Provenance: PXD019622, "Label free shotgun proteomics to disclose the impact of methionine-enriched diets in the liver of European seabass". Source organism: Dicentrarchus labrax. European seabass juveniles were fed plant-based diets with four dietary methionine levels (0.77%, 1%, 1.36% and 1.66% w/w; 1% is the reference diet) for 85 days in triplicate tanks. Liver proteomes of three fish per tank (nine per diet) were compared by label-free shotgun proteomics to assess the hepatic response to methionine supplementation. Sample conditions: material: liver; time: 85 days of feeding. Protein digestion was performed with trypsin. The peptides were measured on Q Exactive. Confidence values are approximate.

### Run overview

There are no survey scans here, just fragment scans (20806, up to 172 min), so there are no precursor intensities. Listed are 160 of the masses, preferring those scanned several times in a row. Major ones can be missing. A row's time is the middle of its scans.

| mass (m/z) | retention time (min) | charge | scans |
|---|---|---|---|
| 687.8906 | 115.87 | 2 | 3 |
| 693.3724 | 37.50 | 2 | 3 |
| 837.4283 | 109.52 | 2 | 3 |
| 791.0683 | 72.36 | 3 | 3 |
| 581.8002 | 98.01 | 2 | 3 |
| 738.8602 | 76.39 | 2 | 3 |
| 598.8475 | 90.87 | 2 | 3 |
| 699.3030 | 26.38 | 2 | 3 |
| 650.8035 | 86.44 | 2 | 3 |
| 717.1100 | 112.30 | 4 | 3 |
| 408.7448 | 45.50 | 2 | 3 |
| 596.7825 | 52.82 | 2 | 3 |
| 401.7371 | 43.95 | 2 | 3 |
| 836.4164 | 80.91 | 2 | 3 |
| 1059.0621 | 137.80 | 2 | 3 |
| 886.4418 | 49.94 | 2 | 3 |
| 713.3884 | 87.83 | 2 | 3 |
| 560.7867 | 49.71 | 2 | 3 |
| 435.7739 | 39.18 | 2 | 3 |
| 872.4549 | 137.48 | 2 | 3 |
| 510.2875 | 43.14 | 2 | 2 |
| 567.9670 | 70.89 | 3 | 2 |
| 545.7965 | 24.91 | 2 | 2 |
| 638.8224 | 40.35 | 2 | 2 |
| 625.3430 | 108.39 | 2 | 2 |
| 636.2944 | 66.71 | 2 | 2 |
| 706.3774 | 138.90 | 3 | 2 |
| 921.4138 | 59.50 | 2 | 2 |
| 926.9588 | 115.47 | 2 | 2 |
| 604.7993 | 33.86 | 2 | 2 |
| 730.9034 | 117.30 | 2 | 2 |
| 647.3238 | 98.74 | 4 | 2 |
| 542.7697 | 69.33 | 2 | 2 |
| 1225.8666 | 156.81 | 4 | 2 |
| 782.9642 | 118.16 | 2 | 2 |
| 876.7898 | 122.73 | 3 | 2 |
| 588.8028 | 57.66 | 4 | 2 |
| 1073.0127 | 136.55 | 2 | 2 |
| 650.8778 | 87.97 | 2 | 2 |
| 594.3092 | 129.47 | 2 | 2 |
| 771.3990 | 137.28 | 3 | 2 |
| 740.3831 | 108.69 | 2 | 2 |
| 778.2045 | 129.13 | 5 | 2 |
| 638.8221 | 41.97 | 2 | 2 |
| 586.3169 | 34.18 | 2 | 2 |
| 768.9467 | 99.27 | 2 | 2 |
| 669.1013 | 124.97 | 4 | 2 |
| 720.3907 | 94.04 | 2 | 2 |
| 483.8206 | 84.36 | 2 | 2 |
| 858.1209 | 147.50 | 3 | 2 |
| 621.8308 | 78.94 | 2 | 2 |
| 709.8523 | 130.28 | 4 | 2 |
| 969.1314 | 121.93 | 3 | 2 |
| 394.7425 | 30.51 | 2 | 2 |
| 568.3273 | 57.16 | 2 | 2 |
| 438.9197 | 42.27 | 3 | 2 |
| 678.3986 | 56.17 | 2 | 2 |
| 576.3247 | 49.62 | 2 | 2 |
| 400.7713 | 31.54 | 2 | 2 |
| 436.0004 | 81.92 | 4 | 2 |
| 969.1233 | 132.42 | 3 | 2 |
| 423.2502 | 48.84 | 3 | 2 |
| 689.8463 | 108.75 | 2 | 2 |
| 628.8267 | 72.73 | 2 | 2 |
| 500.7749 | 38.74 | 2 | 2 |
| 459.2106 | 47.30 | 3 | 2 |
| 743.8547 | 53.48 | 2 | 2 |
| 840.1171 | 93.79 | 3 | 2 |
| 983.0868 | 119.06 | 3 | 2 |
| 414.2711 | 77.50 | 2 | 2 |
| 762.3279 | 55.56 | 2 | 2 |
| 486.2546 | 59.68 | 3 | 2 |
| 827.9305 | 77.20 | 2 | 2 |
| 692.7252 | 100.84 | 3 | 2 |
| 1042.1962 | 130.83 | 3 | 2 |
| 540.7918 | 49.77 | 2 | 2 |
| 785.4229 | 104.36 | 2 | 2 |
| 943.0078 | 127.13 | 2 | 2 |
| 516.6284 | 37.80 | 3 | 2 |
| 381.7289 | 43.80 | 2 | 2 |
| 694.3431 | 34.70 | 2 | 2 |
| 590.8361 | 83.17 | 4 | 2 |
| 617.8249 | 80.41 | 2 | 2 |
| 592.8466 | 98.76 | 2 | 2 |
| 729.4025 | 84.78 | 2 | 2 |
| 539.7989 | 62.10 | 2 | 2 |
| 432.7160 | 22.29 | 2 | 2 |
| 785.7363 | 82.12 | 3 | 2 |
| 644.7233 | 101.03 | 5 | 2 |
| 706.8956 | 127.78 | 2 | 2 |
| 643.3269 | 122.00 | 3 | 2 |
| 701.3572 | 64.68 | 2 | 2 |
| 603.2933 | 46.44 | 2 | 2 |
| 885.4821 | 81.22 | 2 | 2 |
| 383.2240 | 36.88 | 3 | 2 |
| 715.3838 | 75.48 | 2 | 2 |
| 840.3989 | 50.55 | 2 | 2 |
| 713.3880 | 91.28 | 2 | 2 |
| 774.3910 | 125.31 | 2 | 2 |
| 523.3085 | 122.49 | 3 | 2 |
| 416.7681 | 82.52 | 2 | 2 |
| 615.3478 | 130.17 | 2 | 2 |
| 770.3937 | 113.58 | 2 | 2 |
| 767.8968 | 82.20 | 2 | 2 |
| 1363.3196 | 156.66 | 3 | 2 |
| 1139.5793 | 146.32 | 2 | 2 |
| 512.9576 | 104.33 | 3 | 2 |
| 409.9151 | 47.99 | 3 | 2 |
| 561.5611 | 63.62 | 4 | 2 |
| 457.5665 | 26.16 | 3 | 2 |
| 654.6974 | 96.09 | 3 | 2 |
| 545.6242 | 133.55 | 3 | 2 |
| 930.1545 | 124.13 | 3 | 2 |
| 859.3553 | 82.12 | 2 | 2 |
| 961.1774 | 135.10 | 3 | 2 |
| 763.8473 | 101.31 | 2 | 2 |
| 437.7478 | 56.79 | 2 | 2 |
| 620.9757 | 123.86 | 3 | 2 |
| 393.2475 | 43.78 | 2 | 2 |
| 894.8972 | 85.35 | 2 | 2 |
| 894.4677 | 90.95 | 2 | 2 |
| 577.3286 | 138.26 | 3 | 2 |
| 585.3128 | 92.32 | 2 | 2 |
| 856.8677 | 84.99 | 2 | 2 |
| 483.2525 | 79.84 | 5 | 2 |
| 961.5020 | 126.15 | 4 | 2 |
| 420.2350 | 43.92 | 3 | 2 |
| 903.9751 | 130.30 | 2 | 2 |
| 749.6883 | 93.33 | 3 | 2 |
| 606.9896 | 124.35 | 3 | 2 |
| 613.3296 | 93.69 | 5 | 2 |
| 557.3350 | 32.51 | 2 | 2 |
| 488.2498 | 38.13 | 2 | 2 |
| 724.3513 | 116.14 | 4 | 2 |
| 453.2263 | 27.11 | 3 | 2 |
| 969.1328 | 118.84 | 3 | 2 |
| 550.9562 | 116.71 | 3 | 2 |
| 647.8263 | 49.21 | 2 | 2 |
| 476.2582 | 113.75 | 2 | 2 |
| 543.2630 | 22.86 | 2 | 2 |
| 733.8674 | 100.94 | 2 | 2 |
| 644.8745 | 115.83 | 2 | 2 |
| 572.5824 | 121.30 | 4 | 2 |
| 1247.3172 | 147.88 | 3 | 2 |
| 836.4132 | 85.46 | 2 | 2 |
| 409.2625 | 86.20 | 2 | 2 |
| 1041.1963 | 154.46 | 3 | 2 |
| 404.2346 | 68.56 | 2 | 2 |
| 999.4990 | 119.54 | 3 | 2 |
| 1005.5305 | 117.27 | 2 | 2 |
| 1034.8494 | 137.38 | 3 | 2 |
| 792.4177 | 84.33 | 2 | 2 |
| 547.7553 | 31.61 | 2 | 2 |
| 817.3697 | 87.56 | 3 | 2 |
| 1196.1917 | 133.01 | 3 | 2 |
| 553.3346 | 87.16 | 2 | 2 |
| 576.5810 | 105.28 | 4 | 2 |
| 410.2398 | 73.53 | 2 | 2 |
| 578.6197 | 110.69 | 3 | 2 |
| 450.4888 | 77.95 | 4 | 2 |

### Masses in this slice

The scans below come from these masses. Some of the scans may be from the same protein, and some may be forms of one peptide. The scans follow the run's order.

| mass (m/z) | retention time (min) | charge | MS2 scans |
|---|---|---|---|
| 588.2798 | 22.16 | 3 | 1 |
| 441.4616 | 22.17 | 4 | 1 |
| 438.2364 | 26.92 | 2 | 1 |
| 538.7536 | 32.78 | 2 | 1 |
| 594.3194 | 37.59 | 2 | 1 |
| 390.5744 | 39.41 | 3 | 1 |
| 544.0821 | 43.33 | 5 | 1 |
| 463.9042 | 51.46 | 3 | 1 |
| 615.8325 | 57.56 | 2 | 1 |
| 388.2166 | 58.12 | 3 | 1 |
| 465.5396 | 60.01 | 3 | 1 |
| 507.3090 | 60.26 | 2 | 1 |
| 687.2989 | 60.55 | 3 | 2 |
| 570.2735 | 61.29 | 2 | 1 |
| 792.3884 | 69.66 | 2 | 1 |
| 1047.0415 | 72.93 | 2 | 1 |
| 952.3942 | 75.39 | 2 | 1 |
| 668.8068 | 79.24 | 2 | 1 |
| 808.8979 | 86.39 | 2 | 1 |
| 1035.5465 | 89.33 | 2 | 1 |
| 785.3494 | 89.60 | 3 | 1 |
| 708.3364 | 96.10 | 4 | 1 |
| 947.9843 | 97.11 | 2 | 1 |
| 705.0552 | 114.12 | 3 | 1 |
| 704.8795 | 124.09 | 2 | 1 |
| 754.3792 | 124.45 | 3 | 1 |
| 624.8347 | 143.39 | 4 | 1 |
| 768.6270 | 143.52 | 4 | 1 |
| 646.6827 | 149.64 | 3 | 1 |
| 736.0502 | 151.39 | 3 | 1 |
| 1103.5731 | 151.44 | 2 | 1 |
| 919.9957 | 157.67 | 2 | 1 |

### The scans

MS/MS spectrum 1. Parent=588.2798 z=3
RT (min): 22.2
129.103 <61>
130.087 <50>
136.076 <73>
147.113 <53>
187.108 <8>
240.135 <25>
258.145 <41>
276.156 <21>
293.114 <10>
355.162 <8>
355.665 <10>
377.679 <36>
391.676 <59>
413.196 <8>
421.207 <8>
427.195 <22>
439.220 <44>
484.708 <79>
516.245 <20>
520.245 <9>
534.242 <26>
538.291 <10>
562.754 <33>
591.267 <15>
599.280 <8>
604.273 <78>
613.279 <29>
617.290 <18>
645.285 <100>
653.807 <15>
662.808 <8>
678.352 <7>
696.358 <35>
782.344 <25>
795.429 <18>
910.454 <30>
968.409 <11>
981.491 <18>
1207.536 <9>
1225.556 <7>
Annotation:
y1 147.113
y2 276.156
y3 439.220
y4 538.291
y6 696.358
y7 795.429
y8 910.454
y9 981.491
b4 516.245
b5 645.285
b6 782.344
b6^2 391.676
b7^2 427.195
b8 968.409
b8^2 484.708
b9^2 534.242
b10^2 562.754
b11 1225.556
b11^2 613.279
b12^2 662.808
y1-18 129.103
y1-17 130.087
y2-18 258.145
y3-18 421.207
y6-18 678.352
b11-18 1207.536
b11-18^2 604.273
b12-18^2 653.807
a5 617.290
int YE 293.114
Imm-Y 136.076
Peptide matches: {"TREEEHADVGTVYEK": "99%"}

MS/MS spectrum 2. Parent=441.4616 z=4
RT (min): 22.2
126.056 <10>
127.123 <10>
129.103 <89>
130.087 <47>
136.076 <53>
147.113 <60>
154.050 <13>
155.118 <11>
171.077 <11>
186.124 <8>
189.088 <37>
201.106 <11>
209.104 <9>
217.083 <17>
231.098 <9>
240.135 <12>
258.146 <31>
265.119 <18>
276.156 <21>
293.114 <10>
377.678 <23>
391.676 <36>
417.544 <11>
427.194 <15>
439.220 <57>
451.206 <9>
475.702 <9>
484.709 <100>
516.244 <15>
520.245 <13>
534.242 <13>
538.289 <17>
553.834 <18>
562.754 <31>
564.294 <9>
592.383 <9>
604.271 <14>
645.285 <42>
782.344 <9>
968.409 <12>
The same neutral mass as scan 1, at another charge and at about the same time. The peaks in common include that scan's b8, b8^2, b9^2, b10^2, y1, y2, y3 and y4.
Annotation:
y1 147.113
y2 276.156
y3 439.220
y4 538.289
b4 516.244
b5 645.285
b6 782.344
b6^2 391.676
b7^2 427.194
b8 968.409
b8^2 484.709
b9^2 534.242
b10^2 562.754
y1-18 129.103
y1-17 130.087
y2-18 258.146
b8-18^2 475.702
b11-18^2 604.271
int HA 209.104
int YE-28 265.119
int YE 293.114
Imm-Y 136.076
Peptide matches: {"TREEEHADVGTVYEK": "99%"}

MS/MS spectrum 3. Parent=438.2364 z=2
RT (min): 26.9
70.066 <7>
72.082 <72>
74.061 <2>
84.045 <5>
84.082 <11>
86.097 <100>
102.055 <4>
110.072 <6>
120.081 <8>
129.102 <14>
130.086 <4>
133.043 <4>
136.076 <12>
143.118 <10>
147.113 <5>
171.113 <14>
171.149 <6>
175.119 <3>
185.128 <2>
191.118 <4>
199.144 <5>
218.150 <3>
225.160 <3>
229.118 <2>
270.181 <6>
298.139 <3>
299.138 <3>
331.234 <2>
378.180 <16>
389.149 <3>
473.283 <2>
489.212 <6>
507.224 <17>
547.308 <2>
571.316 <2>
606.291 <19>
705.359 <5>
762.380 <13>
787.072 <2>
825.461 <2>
Annotation:
y1 147.113
y2 218.150
y3 378.180
y4 507.224
y5 606.291
y6 705.359
y7 762.380
b2 171.113
b3 270.181
y1-18 129.102
y1-17 130.086
y4-18 489.212
a2 143.118
int VV-28 171.149
int VV 199.144
int VE 229.118
int VEC(cam) 389.149
Imm-V 72.082
Imm-E-18 84.045
Imm-K-17 84.082
Imm-L/I 86.097
Imm-E 102.055
Imm-C(cam) 133.043
Peptide matches: {"LGVVEC(cam)AK": "99%"}

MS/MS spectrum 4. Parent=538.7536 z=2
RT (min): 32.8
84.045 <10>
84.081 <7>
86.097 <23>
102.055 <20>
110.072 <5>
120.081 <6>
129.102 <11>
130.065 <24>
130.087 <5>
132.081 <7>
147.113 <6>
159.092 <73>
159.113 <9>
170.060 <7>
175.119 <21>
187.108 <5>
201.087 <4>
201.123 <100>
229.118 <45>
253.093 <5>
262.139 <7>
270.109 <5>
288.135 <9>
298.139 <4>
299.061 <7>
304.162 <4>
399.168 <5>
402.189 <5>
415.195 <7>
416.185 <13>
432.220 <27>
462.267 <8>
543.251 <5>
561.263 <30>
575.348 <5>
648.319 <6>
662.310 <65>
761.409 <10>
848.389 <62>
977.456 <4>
Annotation:
y1 175.119
y2 304.162
y3 432.220
y4 561.263
y5 662.310
y6 848.389
b2 229.118
b3 415.195
y4-18 543.251
y6-17^2 416.185
a2 201.123
int WT 288.135
Imm-E-18 84.045
Imm-E 102.055
Imm-W 159.092
Peptide matches: {"VEWTEQER": "99%"}

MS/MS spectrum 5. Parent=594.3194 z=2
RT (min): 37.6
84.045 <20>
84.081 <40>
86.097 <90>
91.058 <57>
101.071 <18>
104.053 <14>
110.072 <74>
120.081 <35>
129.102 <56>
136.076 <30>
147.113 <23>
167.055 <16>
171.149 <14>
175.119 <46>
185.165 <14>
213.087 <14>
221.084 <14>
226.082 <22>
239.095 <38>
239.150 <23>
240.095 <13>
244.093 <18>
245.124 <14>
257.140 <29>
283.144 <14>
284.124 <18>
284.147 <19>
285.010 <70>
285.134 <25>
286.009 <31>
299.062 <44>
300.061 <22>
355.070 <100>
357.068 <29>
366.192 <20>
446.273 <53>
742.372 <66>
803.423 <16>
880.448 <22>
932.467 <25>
Annotation:
y1 175.119
y4 446.273
y7 803.423
y8 932.467
b6 742.372
y2-17 245.124
b2-17 239.150
Imm-E-18 84.045
Imm-L/I 86.097
Peptide matches: {"VRELEDALSR": "90%"}

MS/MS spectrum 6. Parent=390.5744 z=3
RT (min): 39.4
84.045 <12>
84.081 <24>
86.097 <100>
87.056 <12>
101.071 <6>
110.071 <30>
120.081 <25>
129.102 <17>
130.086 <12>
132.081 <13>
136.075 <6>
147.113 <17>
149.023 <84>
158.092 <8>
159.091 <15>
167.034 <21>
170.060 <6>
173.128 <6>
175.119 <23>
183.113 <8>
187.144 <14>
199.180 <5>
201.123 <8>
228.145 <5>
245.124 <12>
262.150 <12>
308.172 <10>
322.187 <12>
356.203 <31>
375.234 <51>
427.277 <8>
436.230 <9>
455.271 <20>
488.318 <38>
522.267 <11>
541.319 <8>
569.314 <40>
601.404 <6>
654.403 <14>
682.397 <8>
Annotation:
y1 175.119
y2 262.150
y3 375.234
y4 488.318
y5 601.404
b2 228.145
b3 356.203
b4 455.271
b5 569.314
b6 682.397
y1-17 158.092
y2-17 245.124
a4 427.277
a5 541.319
a6 654.403
int IS-28 173.128
int IS-18 183.113
int IS 201.123
Imm-Q-17 84.045
Imm-L/I 86.097
Imm-N 87.056
Imm-Q 101.071
Peptide matches: {"RAQVNILISR": "99%"}

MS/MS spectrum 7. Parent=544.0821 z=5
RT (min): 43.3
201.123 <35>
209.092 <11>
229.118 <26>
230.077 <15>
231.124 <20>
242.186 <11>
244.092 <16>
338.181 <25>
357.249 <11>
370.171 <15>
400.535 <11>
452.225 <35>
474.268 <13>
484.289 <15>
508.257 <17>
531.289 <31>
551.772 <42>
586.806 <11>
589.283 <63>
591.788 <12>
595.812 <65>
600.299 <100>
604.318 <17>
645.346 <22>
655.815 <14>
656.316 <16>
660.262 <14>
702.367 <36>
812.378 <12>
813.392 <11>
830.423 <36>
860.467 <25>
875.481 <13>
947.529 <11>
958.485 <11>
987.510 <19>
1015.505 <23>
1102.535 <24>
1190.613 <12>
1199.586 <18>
Annotation:
y2 338.181
y3 452.225
y4 589.283
y5 702.367
y6 830.423
y7 958.485
y8 1015.505
y8^2 508.257
y9 1102.535
y9^2 551.772
y10 1199.586
y10^2 600.299
y10^3 400.535
b2 242.186
b9 947.529
b9^2 474.268
b10^2 531.289
b11 1190.613
b11^2 595.812
b12^2 645.346
y6-17 813.392
y10-17^2 591.788
y11-18^2 655.815
b11-18^2 586.806
int VT 201.123
int EV 229.118
int DN 230.077
int NE 244.092
int PSGQ 370.171
y11-18^2 M+1 656.316
Peptide matches: {"LKHPGVTVDNEVVEPSGQQLHNYR": "99%"}

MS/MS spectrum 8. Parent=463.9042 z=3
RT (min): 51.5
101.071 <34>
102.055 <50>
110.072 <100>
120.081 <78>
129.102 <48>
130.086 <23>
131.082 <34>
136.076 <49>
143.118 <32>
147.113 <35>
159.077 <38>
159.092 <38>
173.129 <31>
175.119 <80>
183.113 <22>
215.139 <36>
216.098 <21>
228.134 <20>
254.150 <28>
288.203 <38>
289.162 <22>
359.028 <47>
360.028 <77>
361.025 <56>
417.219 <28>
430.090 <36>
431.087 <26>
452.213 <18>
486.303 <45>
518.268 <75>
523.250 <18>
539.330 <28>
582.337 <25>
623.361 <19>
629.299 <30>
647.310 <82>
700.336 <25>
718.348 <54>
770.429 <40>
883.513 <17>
Annotation:
y1 175.119
y2 289.162
y3 417.219
y4 518.268
y5 647.310
y6 718.348
b2 159.077
y5-18 629.299
y6-18 700.336
b3-18 254.150
a2 131.082
Imm-Q 101.071
Imm-E 102.055
Peptide matches: {"ASLEGTLAETQNR": "99%"}

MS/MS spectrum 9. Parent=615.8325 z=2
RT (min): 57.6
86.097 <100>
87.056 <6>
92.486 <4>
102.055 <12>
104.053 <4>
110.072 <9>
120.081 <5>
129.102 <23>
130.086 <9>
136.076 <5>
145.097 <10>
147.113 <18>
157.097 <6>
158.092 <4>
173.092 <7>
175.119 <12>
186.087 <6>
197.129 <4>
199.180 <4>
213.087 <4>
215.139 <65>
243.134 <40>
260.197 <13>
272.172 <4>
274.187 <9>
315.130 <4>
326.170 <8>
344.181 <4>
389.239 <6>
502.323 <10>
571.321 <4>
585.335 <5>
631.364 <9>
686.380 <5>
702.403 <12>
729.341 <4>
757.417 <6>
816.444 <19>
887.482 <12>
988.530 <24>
Annotation:
y1 147.113
y2 260.197
y3 389.239
y4 502.323
y5 631.364
y6 702.403
y7 816.444
y8 887.482
y9 988.530
b2 243.134
b3 344.181
b7 729.341
y1-18 129.102
y1-17 130.086
b3-18 326.170
a2 215.139
int TA-28 145.097
int AN-28 158.092
int TA 173.092
int AN 186.087
int NAE 315.130
Imm-L/I 86.097
Imm-N 87.056
Imm-E 102.055
Peptide matches: {"LETANAELELK": "99%"}

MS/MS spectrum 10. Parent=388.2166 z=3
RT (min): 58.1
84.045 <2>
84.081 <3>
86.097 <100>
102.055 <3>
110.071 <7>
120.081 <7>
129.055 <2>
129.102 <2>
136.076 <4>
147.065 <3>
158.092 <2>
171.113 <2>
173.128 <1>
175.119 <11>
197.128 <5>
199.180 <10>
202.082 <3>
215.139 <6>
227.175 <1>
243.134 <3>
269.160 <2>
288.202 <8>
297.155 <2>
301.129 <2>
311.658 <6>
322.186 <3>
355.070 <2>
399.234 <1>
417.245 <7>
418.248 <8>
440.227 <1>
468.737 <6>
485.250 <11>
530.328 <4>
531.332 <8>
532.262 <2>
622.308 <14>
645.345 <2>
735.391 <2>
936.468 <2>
Annotation:
y1 175.119
y2 322.186
y3 485.250
y4 622.308
y4^2 311.658
y5 735.391
y7^2 440.227
y8 936.468
y8^2 468.737
b2 227.175
y1-17 158.092
a2 199.180
int LG 171.113
int GGS 202.082
int HY 301.129
Imm-L/I 86.097
Imm-H 110.071
Imm-F 120.081
Imm-Y 136.076
Peptide matches: {"ILGGSIHYFR": "99%"}

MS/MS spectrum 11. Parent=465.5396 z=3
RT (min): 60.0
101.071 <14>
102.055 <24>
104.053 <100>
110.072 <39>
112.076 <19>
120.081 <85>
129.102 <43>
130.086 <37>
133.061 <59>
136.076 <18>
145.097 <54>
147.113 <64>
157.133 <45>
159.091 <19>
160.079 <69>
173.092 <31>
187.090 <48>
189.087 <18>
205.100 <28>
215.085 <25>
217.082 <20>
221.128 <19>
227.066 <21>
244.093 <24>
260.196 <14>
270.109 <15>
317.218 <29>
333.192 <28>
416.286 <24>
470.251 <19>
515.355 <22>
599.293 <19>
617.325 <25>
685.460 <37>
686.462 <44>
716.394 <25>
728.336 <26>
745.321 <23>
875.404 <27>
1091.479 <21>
Annotation:
y1 147.113
y2 333.192
y3 470.251
y4 599.293
y5 728.336
y6 875.404
y8 1091.479
y1-18 129.102
y1-17 130.086
b2-18 215.085
a2 205.100
int TA-28 145.097
int TA 173.092
int SE-28 189.087
int SE 217.082
Imm-E 102.055
Imm-M 104.053
Imm-H 110.072
Imm-F 120.081
Imm-W 159.091
Peptide matches: {"MTASEFEEHWK": "99%"}
Likely also present: DQGIVVGIK/2 at m/z 464.78, with b2 244.093, y2 260.196, y3 317.218, y4 416.286, y5 515.355, y7 685.460

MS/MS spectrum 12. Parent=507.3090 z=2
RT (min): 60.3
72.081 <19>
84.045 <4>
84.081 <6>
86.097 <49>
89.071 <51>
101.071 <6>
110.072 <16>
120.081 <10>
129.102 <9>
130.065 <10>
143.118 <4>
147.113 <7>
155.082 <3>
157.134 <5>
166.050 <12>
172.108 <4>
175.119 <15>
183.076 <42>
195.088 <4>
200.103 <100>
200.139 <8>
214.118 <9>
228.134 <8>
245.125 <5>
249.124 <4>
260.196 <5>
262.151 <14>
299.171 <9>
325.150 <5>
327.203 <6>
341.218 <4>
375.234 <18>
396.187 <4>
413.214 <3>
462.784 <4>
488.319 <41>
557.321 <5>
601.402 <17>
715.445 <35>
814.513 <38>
Against scan 6, this peptide measures about 156.10 Da lighter. The peaks in common include that scan's y1, y2, y3, y4 and y5. Moved by the same mass: that scan's b3 to 200.103 (b2 here), b4 to 299.171 (b3 here), b5 to 413.214 (b4 here).
Annotation:
y1 175.119
y2 262.151
y3 375.234
y4 488.319
y5 601.402
y6 715.445
y7 814.513
b2 200.103
b3 299.171
b4 413.214
y2-17 245.125
y8-18^2 462.784
b2-17 183.076
b4-17 396.187
a2 172.108
int QV-28 200.139
int VN 214.118
int QV 228.134
int VNI 327.203
int NIL 341.218
Imm-V 72.081
Imm-Q-17 84.045
Imm-L/I 86.097
Imm-Q 101.071
Peptide matches: {"AQVNILISR": "99%"}

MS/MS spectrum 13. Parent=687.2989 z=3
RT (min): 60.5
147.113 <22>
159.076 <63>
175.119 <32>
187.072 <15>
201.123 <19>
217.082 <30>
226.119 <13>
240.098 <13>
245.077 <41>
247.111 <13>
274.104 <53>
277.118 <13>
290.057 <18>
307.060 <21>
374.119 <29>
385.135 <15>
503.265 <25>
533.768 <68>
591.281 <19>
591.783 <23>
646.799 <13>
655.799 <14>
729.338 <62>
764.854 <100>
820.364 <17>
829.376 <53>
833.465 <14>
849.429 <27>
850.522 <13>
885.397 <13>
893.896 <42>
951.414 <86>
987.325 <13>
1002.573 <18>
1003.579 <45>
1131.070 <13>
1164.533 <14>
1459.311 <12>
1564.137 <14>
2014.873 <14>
Annotation:
y1 175.119
y8^2 533.768
y9^2 591.281
y10^2 655.799
y11^2 729.338
y12^2 764.854
y13^2 829.376
y14^2 893.896
y15^2 951.414
b2 159.076
b3 274.104
y9-17 1164.533
y10-18^2 646.799
y13-18^2 820.364
b4-18 385.135
int AD 187.072
int SE 217.082
int DE 245.077
int FE 277.118
int DEE 374.119
y9^2 M+1 591.783
Peptide matches: {"SADEEAFEDNSEEYIRR": "99%"}

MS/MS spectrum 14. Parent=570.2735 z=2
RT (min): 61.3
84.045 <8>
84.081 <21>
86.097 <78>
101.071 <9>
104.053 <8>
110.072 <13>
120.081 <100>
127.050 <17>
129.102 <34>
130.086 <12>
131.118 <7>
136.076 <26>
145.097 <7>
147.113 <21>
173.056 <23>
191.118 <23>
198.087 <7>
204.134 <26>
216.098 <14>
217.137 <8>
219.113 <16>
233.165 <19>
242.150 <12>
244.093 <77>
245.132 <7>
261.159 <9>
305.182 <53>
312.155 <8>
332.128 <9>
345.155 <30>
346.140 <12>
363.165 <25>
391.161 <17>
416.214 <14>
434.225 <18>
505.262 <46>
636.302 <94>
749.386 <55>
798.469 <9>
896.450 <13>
Annotation:
y1 147.113
y2 204.134
y3 305.182
y4 434.225
y5 505.262
y6 636.302
y7 749.386
y8 896.450
b2 173.056
b3 244.093
b4 391.161
y1-18 129.102
y1-17 130.086
y4-18 416.214
a3 216.098
a4 363.165
int AF-28 191.118
int IM-28 217.137
int AF 219.113
int FI-28 233.165
int IM 245.132
int FI 261.159
int MAE 332.128
Imm-E-18 84.045
Imm-K-17 84.081
Imm-L/I 86.097
Imm-M 104.053
Imm-F 120.081
Peptide matches: {"GDAFIMAETGK": "99%"}

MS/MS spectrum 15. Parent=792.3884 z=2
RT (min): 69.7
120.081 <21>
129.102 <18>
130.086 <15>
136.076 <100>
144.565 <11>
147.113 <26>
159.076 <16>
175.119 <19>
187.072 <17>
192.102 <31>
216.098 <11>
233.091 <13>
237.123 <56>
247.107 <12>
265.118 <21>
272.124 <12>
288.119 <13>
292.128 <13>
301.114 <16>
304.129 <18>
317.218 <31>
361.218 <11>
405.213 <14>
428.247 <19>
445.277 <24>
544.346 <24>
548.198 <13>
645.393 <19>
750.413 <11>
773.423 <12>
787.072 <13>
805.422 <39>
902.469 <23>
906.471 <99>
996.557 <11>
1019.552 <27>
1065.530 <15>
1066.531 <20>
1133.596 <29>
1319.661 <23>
Annotation:
y1 147.113
y3 317.218
y4 445.277
y5 544.346
y6 645.393
y7 805.422
y8 906.471
y9 1019.552
y10 1133.596
y12 1319.661
b2 265.118
y1-18 129.102
y1-17 130.086
y4-17 428.247
b2-18 247.107
b3-18 304.129
b5-17 548.198
a2 237.123
int TG 159.076
int GE 187.072
int TGE 288.119
int GEN 301.114
Imm-Y 136.076
Peptide matches: {"YTGENLTC(cam)TVQGLK": "99%"}

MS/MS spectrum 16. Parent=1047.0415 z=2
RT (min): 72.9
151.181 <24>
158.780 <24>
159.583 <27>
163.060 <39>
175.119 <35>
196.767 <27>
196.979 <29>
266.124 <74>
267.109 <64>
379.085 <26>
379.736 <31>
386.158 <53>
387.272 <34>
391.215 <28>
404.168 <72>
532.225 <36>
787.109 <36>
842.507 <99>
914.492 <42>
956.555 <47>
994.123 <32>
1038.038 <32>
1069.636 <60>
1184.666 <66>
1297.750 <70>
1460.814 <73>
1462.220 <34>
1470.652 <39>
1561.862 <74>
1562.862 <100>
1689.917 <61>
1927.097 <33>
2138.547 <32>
Annotation:
y1 175.119
y3 387.272
y8 842.507
y9 956.555
y10 1069.636
y11 1184.666
y12 1297.750
y13 1460.814
y14 1561.862
y15 1689.917
b2 267.109
b3 404.168
b4 532.225
b3-18 386.158
prec-18^2 1038.038
int HQ 266.124
y14 M+1 1562.862
Peptide matches: {"EHHQTYLDLNPTTGVIVR": "99%"}

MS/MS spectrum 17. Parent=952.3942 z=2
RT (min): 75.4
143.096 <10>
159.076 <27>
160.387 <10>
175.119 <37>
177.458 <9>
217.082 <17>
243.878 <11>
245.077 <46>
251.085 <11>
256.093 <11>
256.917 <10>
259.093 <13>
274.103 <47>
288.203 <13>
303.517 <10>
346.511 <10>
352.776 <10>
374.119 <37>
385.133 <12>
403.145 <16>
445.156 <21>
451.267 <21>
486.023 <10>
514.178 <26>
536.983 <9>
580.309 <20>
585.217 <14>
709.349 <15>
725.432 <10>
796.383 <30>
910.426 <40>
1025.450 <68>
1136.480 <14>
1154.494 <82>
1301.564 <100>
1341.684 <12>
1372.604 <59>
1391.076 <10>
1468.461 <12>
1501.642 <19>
Compared with scan 13, the neutral mass is about 156.10 Da lighter. Shared peaks include that scan's b2, b3 and y1.
Annotation:
y1 175.119
y2 288.203
y3 451.267
y4 580.309
y5 709.349
y6 796.383
y7 910.426
y8 1025.450
y9 1154.494
y10 1301.564
y11 1372.604
y12 1501.642
b2 159.076
b3 274.103
b4 403.145
y9-18 1136.480
b3-18 256.093
b4-18 385.133
b5-18 514.178
b6-18 585.217
int SE 217.082
int DE 245.077
int EE 259.093
int DEE 374.119
int ADEE 445.156
Peptide matches: {"SADEEAFEDNSEEYIR": "99%"}

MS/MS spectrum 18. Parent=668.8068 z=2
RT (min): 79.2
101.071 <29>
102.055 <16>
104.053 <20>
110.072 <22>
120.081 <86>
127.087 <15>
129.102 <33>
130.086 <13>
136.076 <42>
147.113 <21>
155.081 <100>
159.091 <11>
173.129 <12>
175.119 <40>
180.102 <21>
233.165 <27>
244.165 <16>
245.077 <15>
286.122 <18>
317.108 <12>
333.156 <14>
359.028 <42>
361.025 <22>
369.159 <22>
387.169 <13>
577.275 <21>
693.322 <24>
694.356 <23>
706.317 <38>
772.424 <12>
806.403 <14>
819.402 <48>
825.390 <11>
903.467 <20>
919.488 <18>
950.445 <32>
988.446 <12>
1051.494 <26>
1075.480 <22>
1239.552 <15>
Annotation:
y1 175.119
y4 577.275
y5 706.317
y6 819.402
y7 950.445
y8 1051.494
y10 1239.552
b2 155.081
b3 286.122
b4 387.169
b4-18 369.159
a2 127.087
Imm-E 102.055
Imm-M 104.053
Peptide matches: {"PGMTMIEIC(cam)ER": "99%"}

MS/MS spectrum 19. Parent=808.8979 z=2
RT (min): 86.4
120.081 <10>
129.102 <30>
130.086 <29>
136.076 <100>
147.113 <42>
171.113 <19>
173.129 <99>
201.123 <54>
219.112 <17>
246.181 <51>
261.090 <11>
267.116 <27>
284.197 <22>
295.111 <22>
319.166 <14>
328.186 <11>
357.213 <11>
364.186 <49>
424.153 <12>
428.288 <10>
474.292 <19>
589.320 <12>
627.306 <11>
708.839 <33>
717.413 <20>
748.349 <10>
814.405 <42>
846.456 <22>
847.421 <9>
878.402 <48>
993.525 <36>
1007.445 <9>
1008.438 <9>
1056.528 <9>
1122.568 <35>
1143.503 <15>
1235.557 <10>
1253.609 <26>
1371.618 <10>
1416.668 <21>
Annotation:
y1 147.113
y2 246.181
y4 474.292
y5 589.320
y6 717.413
y7 846.456
y8 993.525
y9 1122.568
y10 1253.609
y10^2 627.306
y11 1416.668
y11^2 708.839
b2 201.123
b3 364.186
b9 1143.503
b11 1371.618
y1-18 129.102
y1-17 130.086
y3-18 357.213
a2 173.129
int ME 261.090
int YM-28 267.116
int YM 295.111
int VEV 328.186
int YME 424.153
Imm-F 120.081
Imm-Y 136.076
Peptide matches: {"SIYMEFEKDVEVK": "99%"}

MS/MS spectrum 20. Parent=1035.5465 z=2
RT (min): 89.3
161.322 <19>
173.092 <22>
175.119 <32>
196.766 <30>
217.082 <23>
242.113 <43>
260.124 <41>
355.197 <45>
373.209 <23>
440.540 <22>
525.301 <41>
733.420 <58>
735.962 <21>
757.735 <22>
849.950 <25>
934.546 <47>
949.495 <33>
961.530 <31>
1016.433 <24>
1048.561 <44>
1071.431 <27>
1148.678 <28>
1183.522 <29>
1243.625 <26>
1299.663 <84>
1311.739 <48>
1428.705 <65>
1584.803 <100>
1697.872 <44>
Annotation:
y1 175.119
y7 733.420
y9 961.530
y10 1048.561
y13 1299.663
y14 1428.705
y16 1584.803
y17 1697.872
y19^2 949.495
b2 173.092
b3 260.124
b4 373.209
b3-18 242.113
b4-18 355.197
b6-18 525.301
Peptide matches: {"TASLIGVEGGHSLDSSLGTLR": "99%"}

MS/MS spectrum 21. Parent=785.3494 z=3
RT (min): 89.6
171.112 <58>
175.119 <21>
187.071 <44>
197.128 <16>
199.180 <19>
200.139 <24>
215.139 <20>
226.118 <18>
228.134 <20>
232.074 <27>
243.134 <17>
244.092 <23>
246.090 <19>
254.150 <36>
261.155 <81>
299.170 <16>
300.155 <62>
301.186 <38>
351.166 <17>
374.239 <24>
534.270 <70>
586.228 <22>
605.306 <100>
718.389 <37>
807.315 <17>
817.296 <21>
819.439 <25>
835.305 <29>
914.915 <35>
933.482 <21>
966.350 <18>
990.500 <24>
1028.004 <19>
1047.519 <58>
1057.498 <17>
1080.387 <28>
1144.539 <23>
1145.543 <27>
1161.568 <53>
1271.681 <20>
Annotation:
y2 261.155
y3 374.239
y4 534.270
y5 605.306
y6 718.389
y7 819.439
y8 933.482
y9 990.500
y10 1047.519
y11 1161.568
b2 187.071
b3 300.155
b8 835.305
b9 966.350
b10 1080.387
y11-17 1144.539
b6-18 586.228
b8-18 817.296
a8 807.315
int GI 171.112
int TL-18 197.128
int NI-28 200.139
int TL 215.139
int NI 228.134
int C(cam)A 232.074
int MN 246.090
y11-17 M+1 1145.543
Peptide matches: {"EGIC(cam)GSC(cam)AMNINGGNTLAC(cam)LNK": "99%"}

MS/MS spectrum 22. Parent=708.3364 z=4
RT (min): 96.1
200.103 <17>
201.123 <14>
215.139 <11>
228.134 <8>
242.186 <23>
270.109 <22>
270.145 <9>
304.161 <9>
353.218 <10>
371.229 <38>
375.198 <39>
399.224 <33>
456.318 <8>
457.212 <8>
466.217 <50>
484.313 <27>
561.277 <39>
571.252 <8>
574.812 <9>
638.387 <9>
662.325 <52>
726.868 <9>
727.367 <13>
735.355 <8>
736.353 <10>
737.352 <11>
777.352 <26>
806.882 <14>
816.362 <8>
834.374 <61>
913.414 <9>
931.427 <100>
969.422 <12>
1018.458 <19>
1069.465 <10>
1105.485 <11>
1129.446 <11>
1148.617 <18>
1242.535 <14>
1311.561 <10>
Annotation:
y2 304.161
y3 375.198
y4 561.277
y5 662.325
y6 777.352
y7 834.374
y8 931.427
y8^2 466.217
y9 1018.458
y10 1105.485
b2 242.186
b3 371.229
b4 484.313
b6 638.387
b13^2 726.868
b14^2 806.882
y7-18 816.362
y8-18 913.414
y8-18^2 457.212
b3-18 353.218
a4 456.318
int LS 201.123
int PGD 270.109
int PGPGFD 571.252
b13^2 M+1 727.367
Peptide matches: {"LKEIPGPGFDHNFC(cam)LSSPGDTWAER": "99%"}

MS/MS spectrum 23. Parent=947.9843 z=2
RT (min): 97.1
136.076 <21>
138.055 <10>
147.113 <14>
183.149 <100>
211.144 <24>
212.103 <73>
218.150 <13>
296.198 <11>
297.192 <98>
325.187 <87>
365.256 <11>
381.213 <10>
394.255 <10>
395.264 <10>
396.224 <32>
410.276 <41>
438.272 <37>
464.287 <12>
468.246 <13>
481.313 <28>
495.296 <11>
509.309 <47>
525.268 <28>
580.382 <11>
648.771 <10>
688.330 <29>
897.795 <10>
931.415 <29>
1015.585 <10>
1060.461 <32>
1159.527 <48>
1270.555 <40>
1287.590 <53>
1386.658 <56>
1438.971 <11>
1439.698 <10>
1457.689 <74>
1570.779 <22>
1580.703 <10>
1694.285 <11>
Annotation:
y1 147.113
y2 218.150
y3 381.213
y4 468.246
y5 525.268
y6 688.330
y8 931.415
y9 1060.461
y10 1159.527
y11 1287.590
y12 1386.658
y13 1457.689
y14 1570.779
b3 212.103
b4 325.187
b5 438.272
b6 509.309
y11-17 1270.555
a4 297.192
a5 410.276
a6 481.313
int PI-28 183.149
int PI 211.144
int PIIA 395.264
Imm-Y 136.076
Peptide matches: {"GGPIIAVQVENEYGSYAK": "99%"}

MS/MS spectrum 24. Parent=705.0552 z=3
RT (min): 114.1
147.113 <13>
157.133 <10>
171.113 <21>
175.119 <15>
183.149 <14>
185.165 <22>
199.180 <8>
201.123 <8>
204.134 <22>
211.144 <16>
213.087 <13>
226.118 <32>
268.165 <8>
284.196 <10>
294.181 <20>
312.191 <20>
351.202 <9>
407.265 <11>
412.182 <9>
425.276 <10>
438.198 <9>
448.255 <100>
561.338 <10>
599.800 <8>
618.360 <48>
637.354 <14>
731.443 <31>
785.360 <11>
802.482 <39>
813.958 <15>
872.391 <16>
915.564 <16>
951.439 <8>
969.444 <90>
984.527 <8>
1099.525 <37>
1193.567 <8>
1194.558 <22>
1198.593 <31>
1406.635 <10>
Annotation:
y1 147.113
y2 204.134
y3 351.202
y4 448.255
y5 561.338
y6 618.360
y7 731.443
y8 802.482
y9 915.564
b10 1099.525
b11 1198.593
b11^2 599.800
y19-17^2 984.527
int LG 171.113
int LP-28 183.149
int LP 211.144
int GLP 268.165
int VIA 284.196
int PNEA 412.182
Peptide matches: {"KLPNEASETEVIALGLPFGK": "99%"}

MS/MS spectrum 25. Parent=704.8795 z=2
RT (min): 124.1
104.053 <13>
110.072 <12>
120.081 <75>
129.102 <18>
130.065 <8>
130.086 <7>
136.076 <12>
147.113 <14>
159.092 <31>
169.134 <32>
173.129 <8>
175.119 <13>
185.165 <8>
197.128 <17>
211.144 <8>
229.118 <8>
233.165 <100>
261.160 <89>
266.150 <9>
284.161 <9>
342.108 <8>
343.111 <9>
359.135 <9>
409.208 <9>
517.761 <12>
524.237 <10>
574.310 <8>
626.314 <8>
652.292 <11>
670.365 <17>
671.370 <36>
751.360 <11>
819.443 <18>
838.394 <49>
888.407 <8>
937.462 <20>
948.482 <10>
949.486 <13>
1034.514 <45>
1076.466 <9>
Annotation:
y1 147.113
y3 409.208
y4 524.237
y5 652.292
y6 751.360
y7 838.394
y8 937.462
y9 1034.514
y9^2 517.761
b2 261.160
y1-18 129.102
y1-17 130.086
a2 233.165
int PV-28 169.134
int PV 197.128
int LP 211.144
int PVS-18 266.150
int PVS 284.161
int PVSVQD 626.314
Imm-F 120.081
Peptide matches: {"LFLPVSVQDFDK with an M+1 precursor": "99%"}

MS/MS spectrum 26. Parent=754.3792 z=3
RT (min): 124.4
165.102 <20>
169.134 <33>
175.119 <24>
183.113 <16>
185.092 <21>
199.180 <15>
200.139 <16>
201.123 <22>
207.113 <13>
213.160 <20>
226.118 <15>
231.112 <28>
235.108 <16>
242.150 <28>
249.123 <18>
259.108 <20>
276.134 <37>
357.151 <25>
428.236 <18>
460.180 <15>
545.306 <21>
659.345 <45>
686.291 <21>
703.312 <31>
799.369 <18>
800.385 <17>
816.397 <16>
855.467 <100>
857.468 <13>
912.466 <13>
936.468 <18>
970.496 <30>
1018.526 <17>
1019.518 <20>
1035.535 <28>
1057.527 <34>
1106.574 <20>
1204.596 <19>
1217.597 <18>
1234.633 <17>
Annotation:
y5 545.306
y6 659.345
y8 855.467
y8^2 428.236
y9 970.496
b3 357.151
b6 703.312
b7 816.397
b9 1057.527
b10 1204.596
y2-18 200.139
y2-17 201.123
b6-17 686.291
b7-17 799.369
b8-17 912.466
int FS-28 207.113
int FS 235.108
int LQ 242.150
int QF 276.134
Peptide matches: {"NNQFQALLQFSDPVNAQQAK": "90%"}

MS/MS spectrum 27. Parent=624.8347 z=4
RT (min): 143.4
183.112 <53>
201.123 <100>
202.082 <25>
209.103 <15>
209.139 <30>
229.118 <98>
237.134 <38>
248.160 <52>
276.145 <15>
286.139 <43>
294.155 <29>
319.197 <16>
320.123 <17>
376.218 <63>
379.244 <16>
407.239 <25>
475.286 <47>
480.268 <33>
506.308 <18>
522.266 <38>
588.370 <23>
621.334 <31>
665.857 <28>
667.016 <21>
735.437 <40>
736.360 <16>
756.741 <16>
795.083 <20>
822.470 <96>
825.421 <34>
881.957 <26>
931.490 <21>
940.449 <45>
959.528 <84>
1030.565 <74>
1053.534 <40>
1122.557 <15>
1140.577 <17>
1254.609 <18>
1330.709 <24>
Annotation:
y2 248.160
y3 319.197
y4 376.218
y5 475.286
y6 588.370
y7 735.437
y8 822.470
y9 959.528
y9^2 480.268
y10 1030.565
y13 1330.709
y13^2 665.857
y17^2 881.957
y18^2 931.490
y18^3 621.334
y19^3 667.016
y22^3 756.741
y23^3 795.083
b2 229.118
b10 1053.534
a2 201.123
int SN 202.082
int AH 209.103
int VH-28 209.139
int VH 237.134
int DLG 286.139
int GVH 294.155
int DGF 320.123
int LGVH 407.239
Peptide matches: {"IDLGVHVDGFISNVAHSFIVGATK": "99%"}

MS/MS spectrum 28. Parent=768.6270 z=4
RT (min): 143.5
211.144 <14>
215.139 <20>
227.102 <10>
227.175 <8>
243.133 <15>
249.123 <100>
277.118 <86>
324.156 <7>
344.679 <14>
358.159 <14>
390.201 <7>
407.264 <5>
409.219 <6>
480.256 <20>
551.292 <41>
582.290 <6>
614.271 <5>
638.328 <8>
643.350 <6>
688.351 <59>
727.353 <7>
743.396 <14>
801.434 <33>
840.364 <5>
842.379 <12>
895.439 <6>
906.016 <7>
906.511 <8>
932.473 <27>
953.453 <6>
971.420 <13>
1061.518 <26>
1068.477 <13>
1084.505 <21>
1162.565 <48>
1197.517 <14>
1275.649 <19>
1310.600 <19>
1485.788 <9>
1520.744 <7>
Annotation:
y3 409.219
y4 480.256
y5 551.292
y6 688.351
y6^2 344.679
y7 801.434
y8 932.473
y9 1061.518
y10 1162.565
y11 1275.649
y11^2 638.328
y13 1485.788
y13^2 743.396
b2 277.118
b3 390.201
b14^2 842.379
a2 249.123
int PL 211.144
int LT 215.139
int PE 227.102
int LL 227.175
int EL 243.133
int PEP 324.156
int LED 358.159
Peptide matches: {"FELEDLNMRPDPEPLLTEMIHAAAYR": "99%"}

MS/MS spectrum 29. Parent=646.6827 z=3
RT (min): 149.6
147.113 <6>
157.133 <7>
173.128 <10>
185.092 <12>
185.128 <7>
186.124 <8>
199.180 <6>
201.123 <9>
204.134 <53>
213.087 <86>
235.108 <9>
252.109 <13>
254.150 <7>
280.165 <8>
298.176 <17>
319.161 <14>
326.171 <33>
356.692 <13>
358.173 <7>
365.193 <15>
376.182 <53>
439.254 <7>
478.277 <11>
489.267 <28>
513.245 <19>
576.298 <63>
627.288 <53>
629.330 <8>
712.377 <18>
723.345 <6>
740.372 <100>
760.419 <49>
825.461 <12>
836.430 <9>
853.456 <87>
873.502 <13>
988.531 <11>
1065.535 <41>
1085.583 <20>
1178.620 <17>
Annotation:
y1 147.113
y2 204.134
y3 319.161
y5 489.267
y6 576.298
y8 760.419
y9 873.502
y10 988.531
y11 1085.583
b3 376.182
b4 513.245
b5 627.288
b6 740.372
b7 853.456
b9 1065.535
b10 1178.620
y2-18 186.124
y7-18 629.330
b3-18 358.173
b6-17 723.345
b7-17 836.430
a2 235.108
a6 712.377
a7 825.461
int LA-28 157.133
int SI-28 173.128
int PD-28 185.092
int LA 185.128
int SI 201.123
int PD 213.087
int HN 252.109
int LPD 326.171
int IHN 365.193
int LLPD 439.254
int IHNL 478.277
Peptide matches: {"DFIHNLLPDILASIGDGK": "99%"}

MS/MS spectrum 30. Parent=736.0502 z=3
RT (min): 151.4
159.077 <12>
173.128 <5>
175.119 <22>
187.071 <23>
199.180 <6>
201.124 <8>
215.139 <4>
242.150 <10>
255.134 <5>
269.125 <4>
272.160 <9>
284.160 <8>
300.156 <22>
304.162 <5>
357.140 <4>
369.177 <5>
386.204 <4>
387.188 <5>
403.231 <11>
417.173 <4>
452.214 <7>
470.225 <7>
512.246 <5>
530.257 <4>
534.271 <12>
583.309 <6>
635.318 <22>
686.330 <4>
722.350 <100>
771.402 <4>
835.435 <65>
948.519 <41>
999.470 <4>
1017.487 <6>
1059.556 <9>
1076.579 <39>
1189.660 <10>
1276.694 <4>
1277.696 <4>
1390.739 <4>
Annotation:
y1 175.119
y2 304.162
y3 403.231
y4 534.271
y5 635.318
y6 722.350
y7 835.435
y8 948.519
y9 1076.579
y10 1189.660
y11 1276.694
y12 1390.739
b2 187.071
b3 300.156
b4 387.188
b10 1017.487
y3-17 386.204
y9-17 1059.556
b4-18 369.177
b5-18 470.225
b6-18 583.309
b10-18 999.470
a2 159.077
a3 272.160
int IS-28 173.128
int IS 201.124
int TL 215.139
int LQ 242.150
int TNNS 417.173
y11 M+1 1277.696
Peptide matches: {"DAISTLTNNSLQLISTMVER": "99%"}

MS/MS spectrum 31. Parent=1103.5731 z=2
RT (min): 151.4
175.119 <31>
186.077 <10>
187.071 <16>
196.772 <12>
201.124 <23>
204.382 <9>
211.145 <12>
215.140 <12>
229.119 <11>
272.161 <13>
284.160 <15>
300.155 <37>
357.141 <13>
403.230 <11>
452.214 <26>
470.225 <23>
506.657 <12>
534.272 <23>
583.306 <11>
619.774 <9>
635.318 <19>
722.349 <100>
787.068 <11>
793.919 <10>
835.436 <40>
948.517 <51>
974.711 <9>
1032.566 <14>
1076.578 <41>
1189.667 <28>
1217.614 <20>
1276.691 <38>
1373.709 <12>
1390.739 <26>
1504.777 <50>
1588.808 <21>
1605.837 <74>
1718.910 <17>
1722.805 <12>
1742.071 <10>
The same neutral mass as scan 30, at another charge and at about the same time. Recurring here: that scan's y5, y6, y7, y8, y9, y10, y11 and y12.
Annotation:
y1 175.119
y3 403.230
y4 534.272
y5 635.318
y6 722.349
y7 835.436
y8 948.517
y9 1076.578
y10 1189.667
y11 1276.691
y12 1390.739
y13 1504.777
y14 1605.837
y15 1718.910
b2 187.071
b3 300.155
y12-17 1373.709
y14-17 1588.808
b5-18 470.225
b6-18 583.306
a3 272.161
int IS 201.124
int TL 215.140
int VE 229.119
Peptide matches: {"DAISTLTNNSLQLISTMVER": "99%"}

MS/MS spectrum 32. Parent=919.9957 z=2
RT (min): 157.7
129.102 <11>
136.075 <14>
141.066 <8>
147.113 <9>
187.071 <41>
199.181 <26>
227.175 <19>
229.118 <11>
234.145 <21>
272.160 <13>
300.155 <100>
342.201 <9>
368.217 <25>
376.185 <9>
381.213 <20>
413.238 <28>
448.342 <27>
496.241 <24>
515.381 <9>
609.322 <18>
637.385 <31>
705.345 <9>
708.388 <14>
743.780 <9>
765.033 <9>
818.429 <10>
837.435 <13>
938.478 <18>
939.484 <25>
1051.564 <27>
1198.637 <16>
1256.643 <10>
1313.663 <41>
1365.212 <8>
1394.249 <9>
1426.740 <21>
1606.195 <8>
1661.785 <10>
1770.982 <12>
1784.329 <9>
Annotation:
y1 147.113
y2 234.145
y3 381.213
y4 496.241
y5 609.322
y6 708.388
y7 837.435
y8 938.478
y9 1051.564
y10 1198.637
y11 1313.663
y12 1426.740
b2 187.071
b3 300.155
b4 413.238
y1-18 129.102
a3 272.160
int LL-28 199.181
int LL 227.175
int LD 229.118
int LLD 342.201
int LDF 376.185
Peptide matches: {"GELLLDFLTEVLDFSK": "99%"}

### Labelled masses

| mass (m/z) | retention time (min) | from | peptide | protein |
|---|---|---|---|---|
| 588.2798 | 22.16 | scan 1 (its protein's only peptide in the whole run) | TREEEHADVGTVYEK | dbn1 (rests on one peptide) |
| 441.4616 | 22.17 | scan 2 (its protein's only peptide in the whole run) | TREEEHADVGTVYEK | dbn1 (rests on one peptide) |
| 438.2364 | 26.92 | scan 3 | LGVVEC(cam)AK | Proliferation-associated 2G4, b (A0A8C4ETN3) |
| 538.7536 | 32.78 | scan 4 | VEWTEQER | Hemoglobin beta embryonic-2 (A0A1L6V011) (or a close relative) |
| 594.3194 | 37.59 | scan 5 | VRELEDALSR | Lamin A/C (A0A8C4EMZ1) |
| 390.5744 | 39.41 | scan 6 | RAQVNILISR | Lysosome membrane protein 2 (A0A8C4F2D3) |
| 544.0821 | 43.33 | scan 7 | LKHPGVTVDNEVVEPSGQQLHNYR | Histamine N-methyltransferase (A0A8C4HZB9) |
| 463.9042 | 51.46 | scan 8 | ASLEGTLAETQNR | IF rod domain-containing protein (A0A8C4DVU4) |
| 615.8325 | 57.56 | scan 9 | LETANAELELK | IF rod domain-containing protein (A0A8C4DVU4) |
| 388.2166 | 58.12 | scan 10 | ILGGSIHYFR | Beta-galactosidase (A0A8C4EGK3) |
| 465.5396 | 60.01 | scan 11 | MTASEFEEHWK | Histamine N-methyltransferase (A0A8C4HZB9) |
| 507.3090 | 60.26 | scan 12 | AQVNILISR | Lysosome membrane protein 2 (A0A8C4F2D3) |
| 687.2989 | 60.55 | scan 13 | SADEEAFEDNSEEYIRR | Exportin-2 (A0A8C4HZ24) |
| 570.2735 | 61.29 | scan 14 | GDAFIMAETGK | Proliferation-associated 2G4, b (A0A8C4ETN3) |
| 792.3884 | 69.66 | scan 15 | YTGENLTC(cam)TVQGLK | fndc3ba |
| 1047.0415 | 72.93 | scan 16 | EHHQTYLDLNPTTGVIVR | Lysosome membrane protein 2 (A0A8C4F2D3) |
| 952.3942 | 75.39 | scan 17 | SADEEAFEDNSEEYIR | Exportin-2 (A0A8C4HZ24) |
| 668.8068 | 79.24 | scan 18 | PGMTMIEIC(cam)ER | METAP2 |
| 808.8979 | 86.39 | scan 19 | SIYMEFEKDVEVK | Lysosome membrane protein 2 (A0A8C4F2D3) |
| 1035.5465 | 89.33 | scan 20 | TASLIGVEGGHSLDSSLGTLR | dpep1 |
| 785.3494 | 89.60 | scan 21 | EGIC(cam)GSC(cam)AMNINGGNTLAC(cam)LNK | sdhb |
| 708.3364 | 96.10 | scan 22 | LKEIPGPGFDHNFC(cam)LSSPGDTWAER | galm |
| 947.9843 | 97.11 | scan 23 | GGPIIAVQVENEYGSYAK | Beta-galactosidase (A0A8C4EGK3) |
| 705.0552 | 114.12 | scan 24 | KLPNEASETEVIALGLPFGK | RRM domain-containing protein (A0A8C4E3B1) |
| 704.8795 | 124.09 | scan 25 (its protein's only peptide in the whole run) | LFLPVSVQDFDK with an M+1 precursor | lig3 (rests on one peptide) |
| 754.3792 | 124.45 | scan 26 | NNQFQALLQFSDPVNAQQAK | RRM domain-containing protein (A0A8C4E3B1) |
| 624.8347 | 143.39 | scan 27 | IDLGVHVDGFISNVAHSFIVGATK | a variant or close relative of Proliferation-associated 2G4, b (A0A8C4ETN3) |
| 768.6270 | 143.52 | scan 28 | FELEDLNMRPDPEPLLTEMIHAAAYR | Mitochondrial-processing peptidase subunit alpha (A0A8P4GHV4) |
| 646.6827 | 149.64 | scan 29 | DFIHNLLPDILASIGDGK | Histamine N-methyltransferase (A0A8C4HZB9) |
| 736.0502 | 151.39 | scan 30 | DAISTLTNNSLQLISTMVER | a variant or close relative of Argininosuccinate lyase (A0A8C4GDS4) |
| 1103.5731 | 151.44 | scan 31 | DAISTLTNNSLQLISTMVER | a variant or close relative of Argininosuccinate lyase (A0A8C4GDS4) |
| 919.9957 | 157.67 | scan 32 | GELLLDFLTEVLDFSK | Histamine N-methyltransferase (A0A8C4HZB9) |

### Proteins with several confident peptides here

- Scans 3, 14 and 27: 3 peptides of Proliferation-associated 2G4, b (A0A8C4ETN3) or of its close relatives.
- Scans 6, 12, 16 and 19: 4 peptides of Lysosome membrane protein 2 (LOC127370461, A0A8C4F2D3). These scans cover residues 279-291, 367-384 and 388-397 of its 520 residues.
- Scans 7, 11, 29 and 32: 4 peptides of Histamine N-methyltransferase (LOC127366032, A0A8C4HZB9). These scans cover residues 34-51, 76-99, 118-128 and 237-252 of its 294 residues.
- Scans 8 and 9: 2 peptides of IF rod domain-containing protein (LOC127374554, A0A8C4DVU4). These scans cover residues 116-126 and 333-345 of its 455 residues.
- Scans 10 and 23: 2 peptides of Beta-galactosidase (LOC127362538, A0A8C4EGK3). These scans cover residues 65-74 and 192-209 of its 641 residues.
- Scans 13 and 17: 2 peptides of Exportin-2 (A0A8C4HZ24). These scans cover residues 300-316 of its 915 residues.
- Scans 24 and 26: 2 peptides of RRM domain-containing protein (LOC127369160, A0A8C4E3B1). These scans cover residues 66-85 and 213-232 of its 522 residues.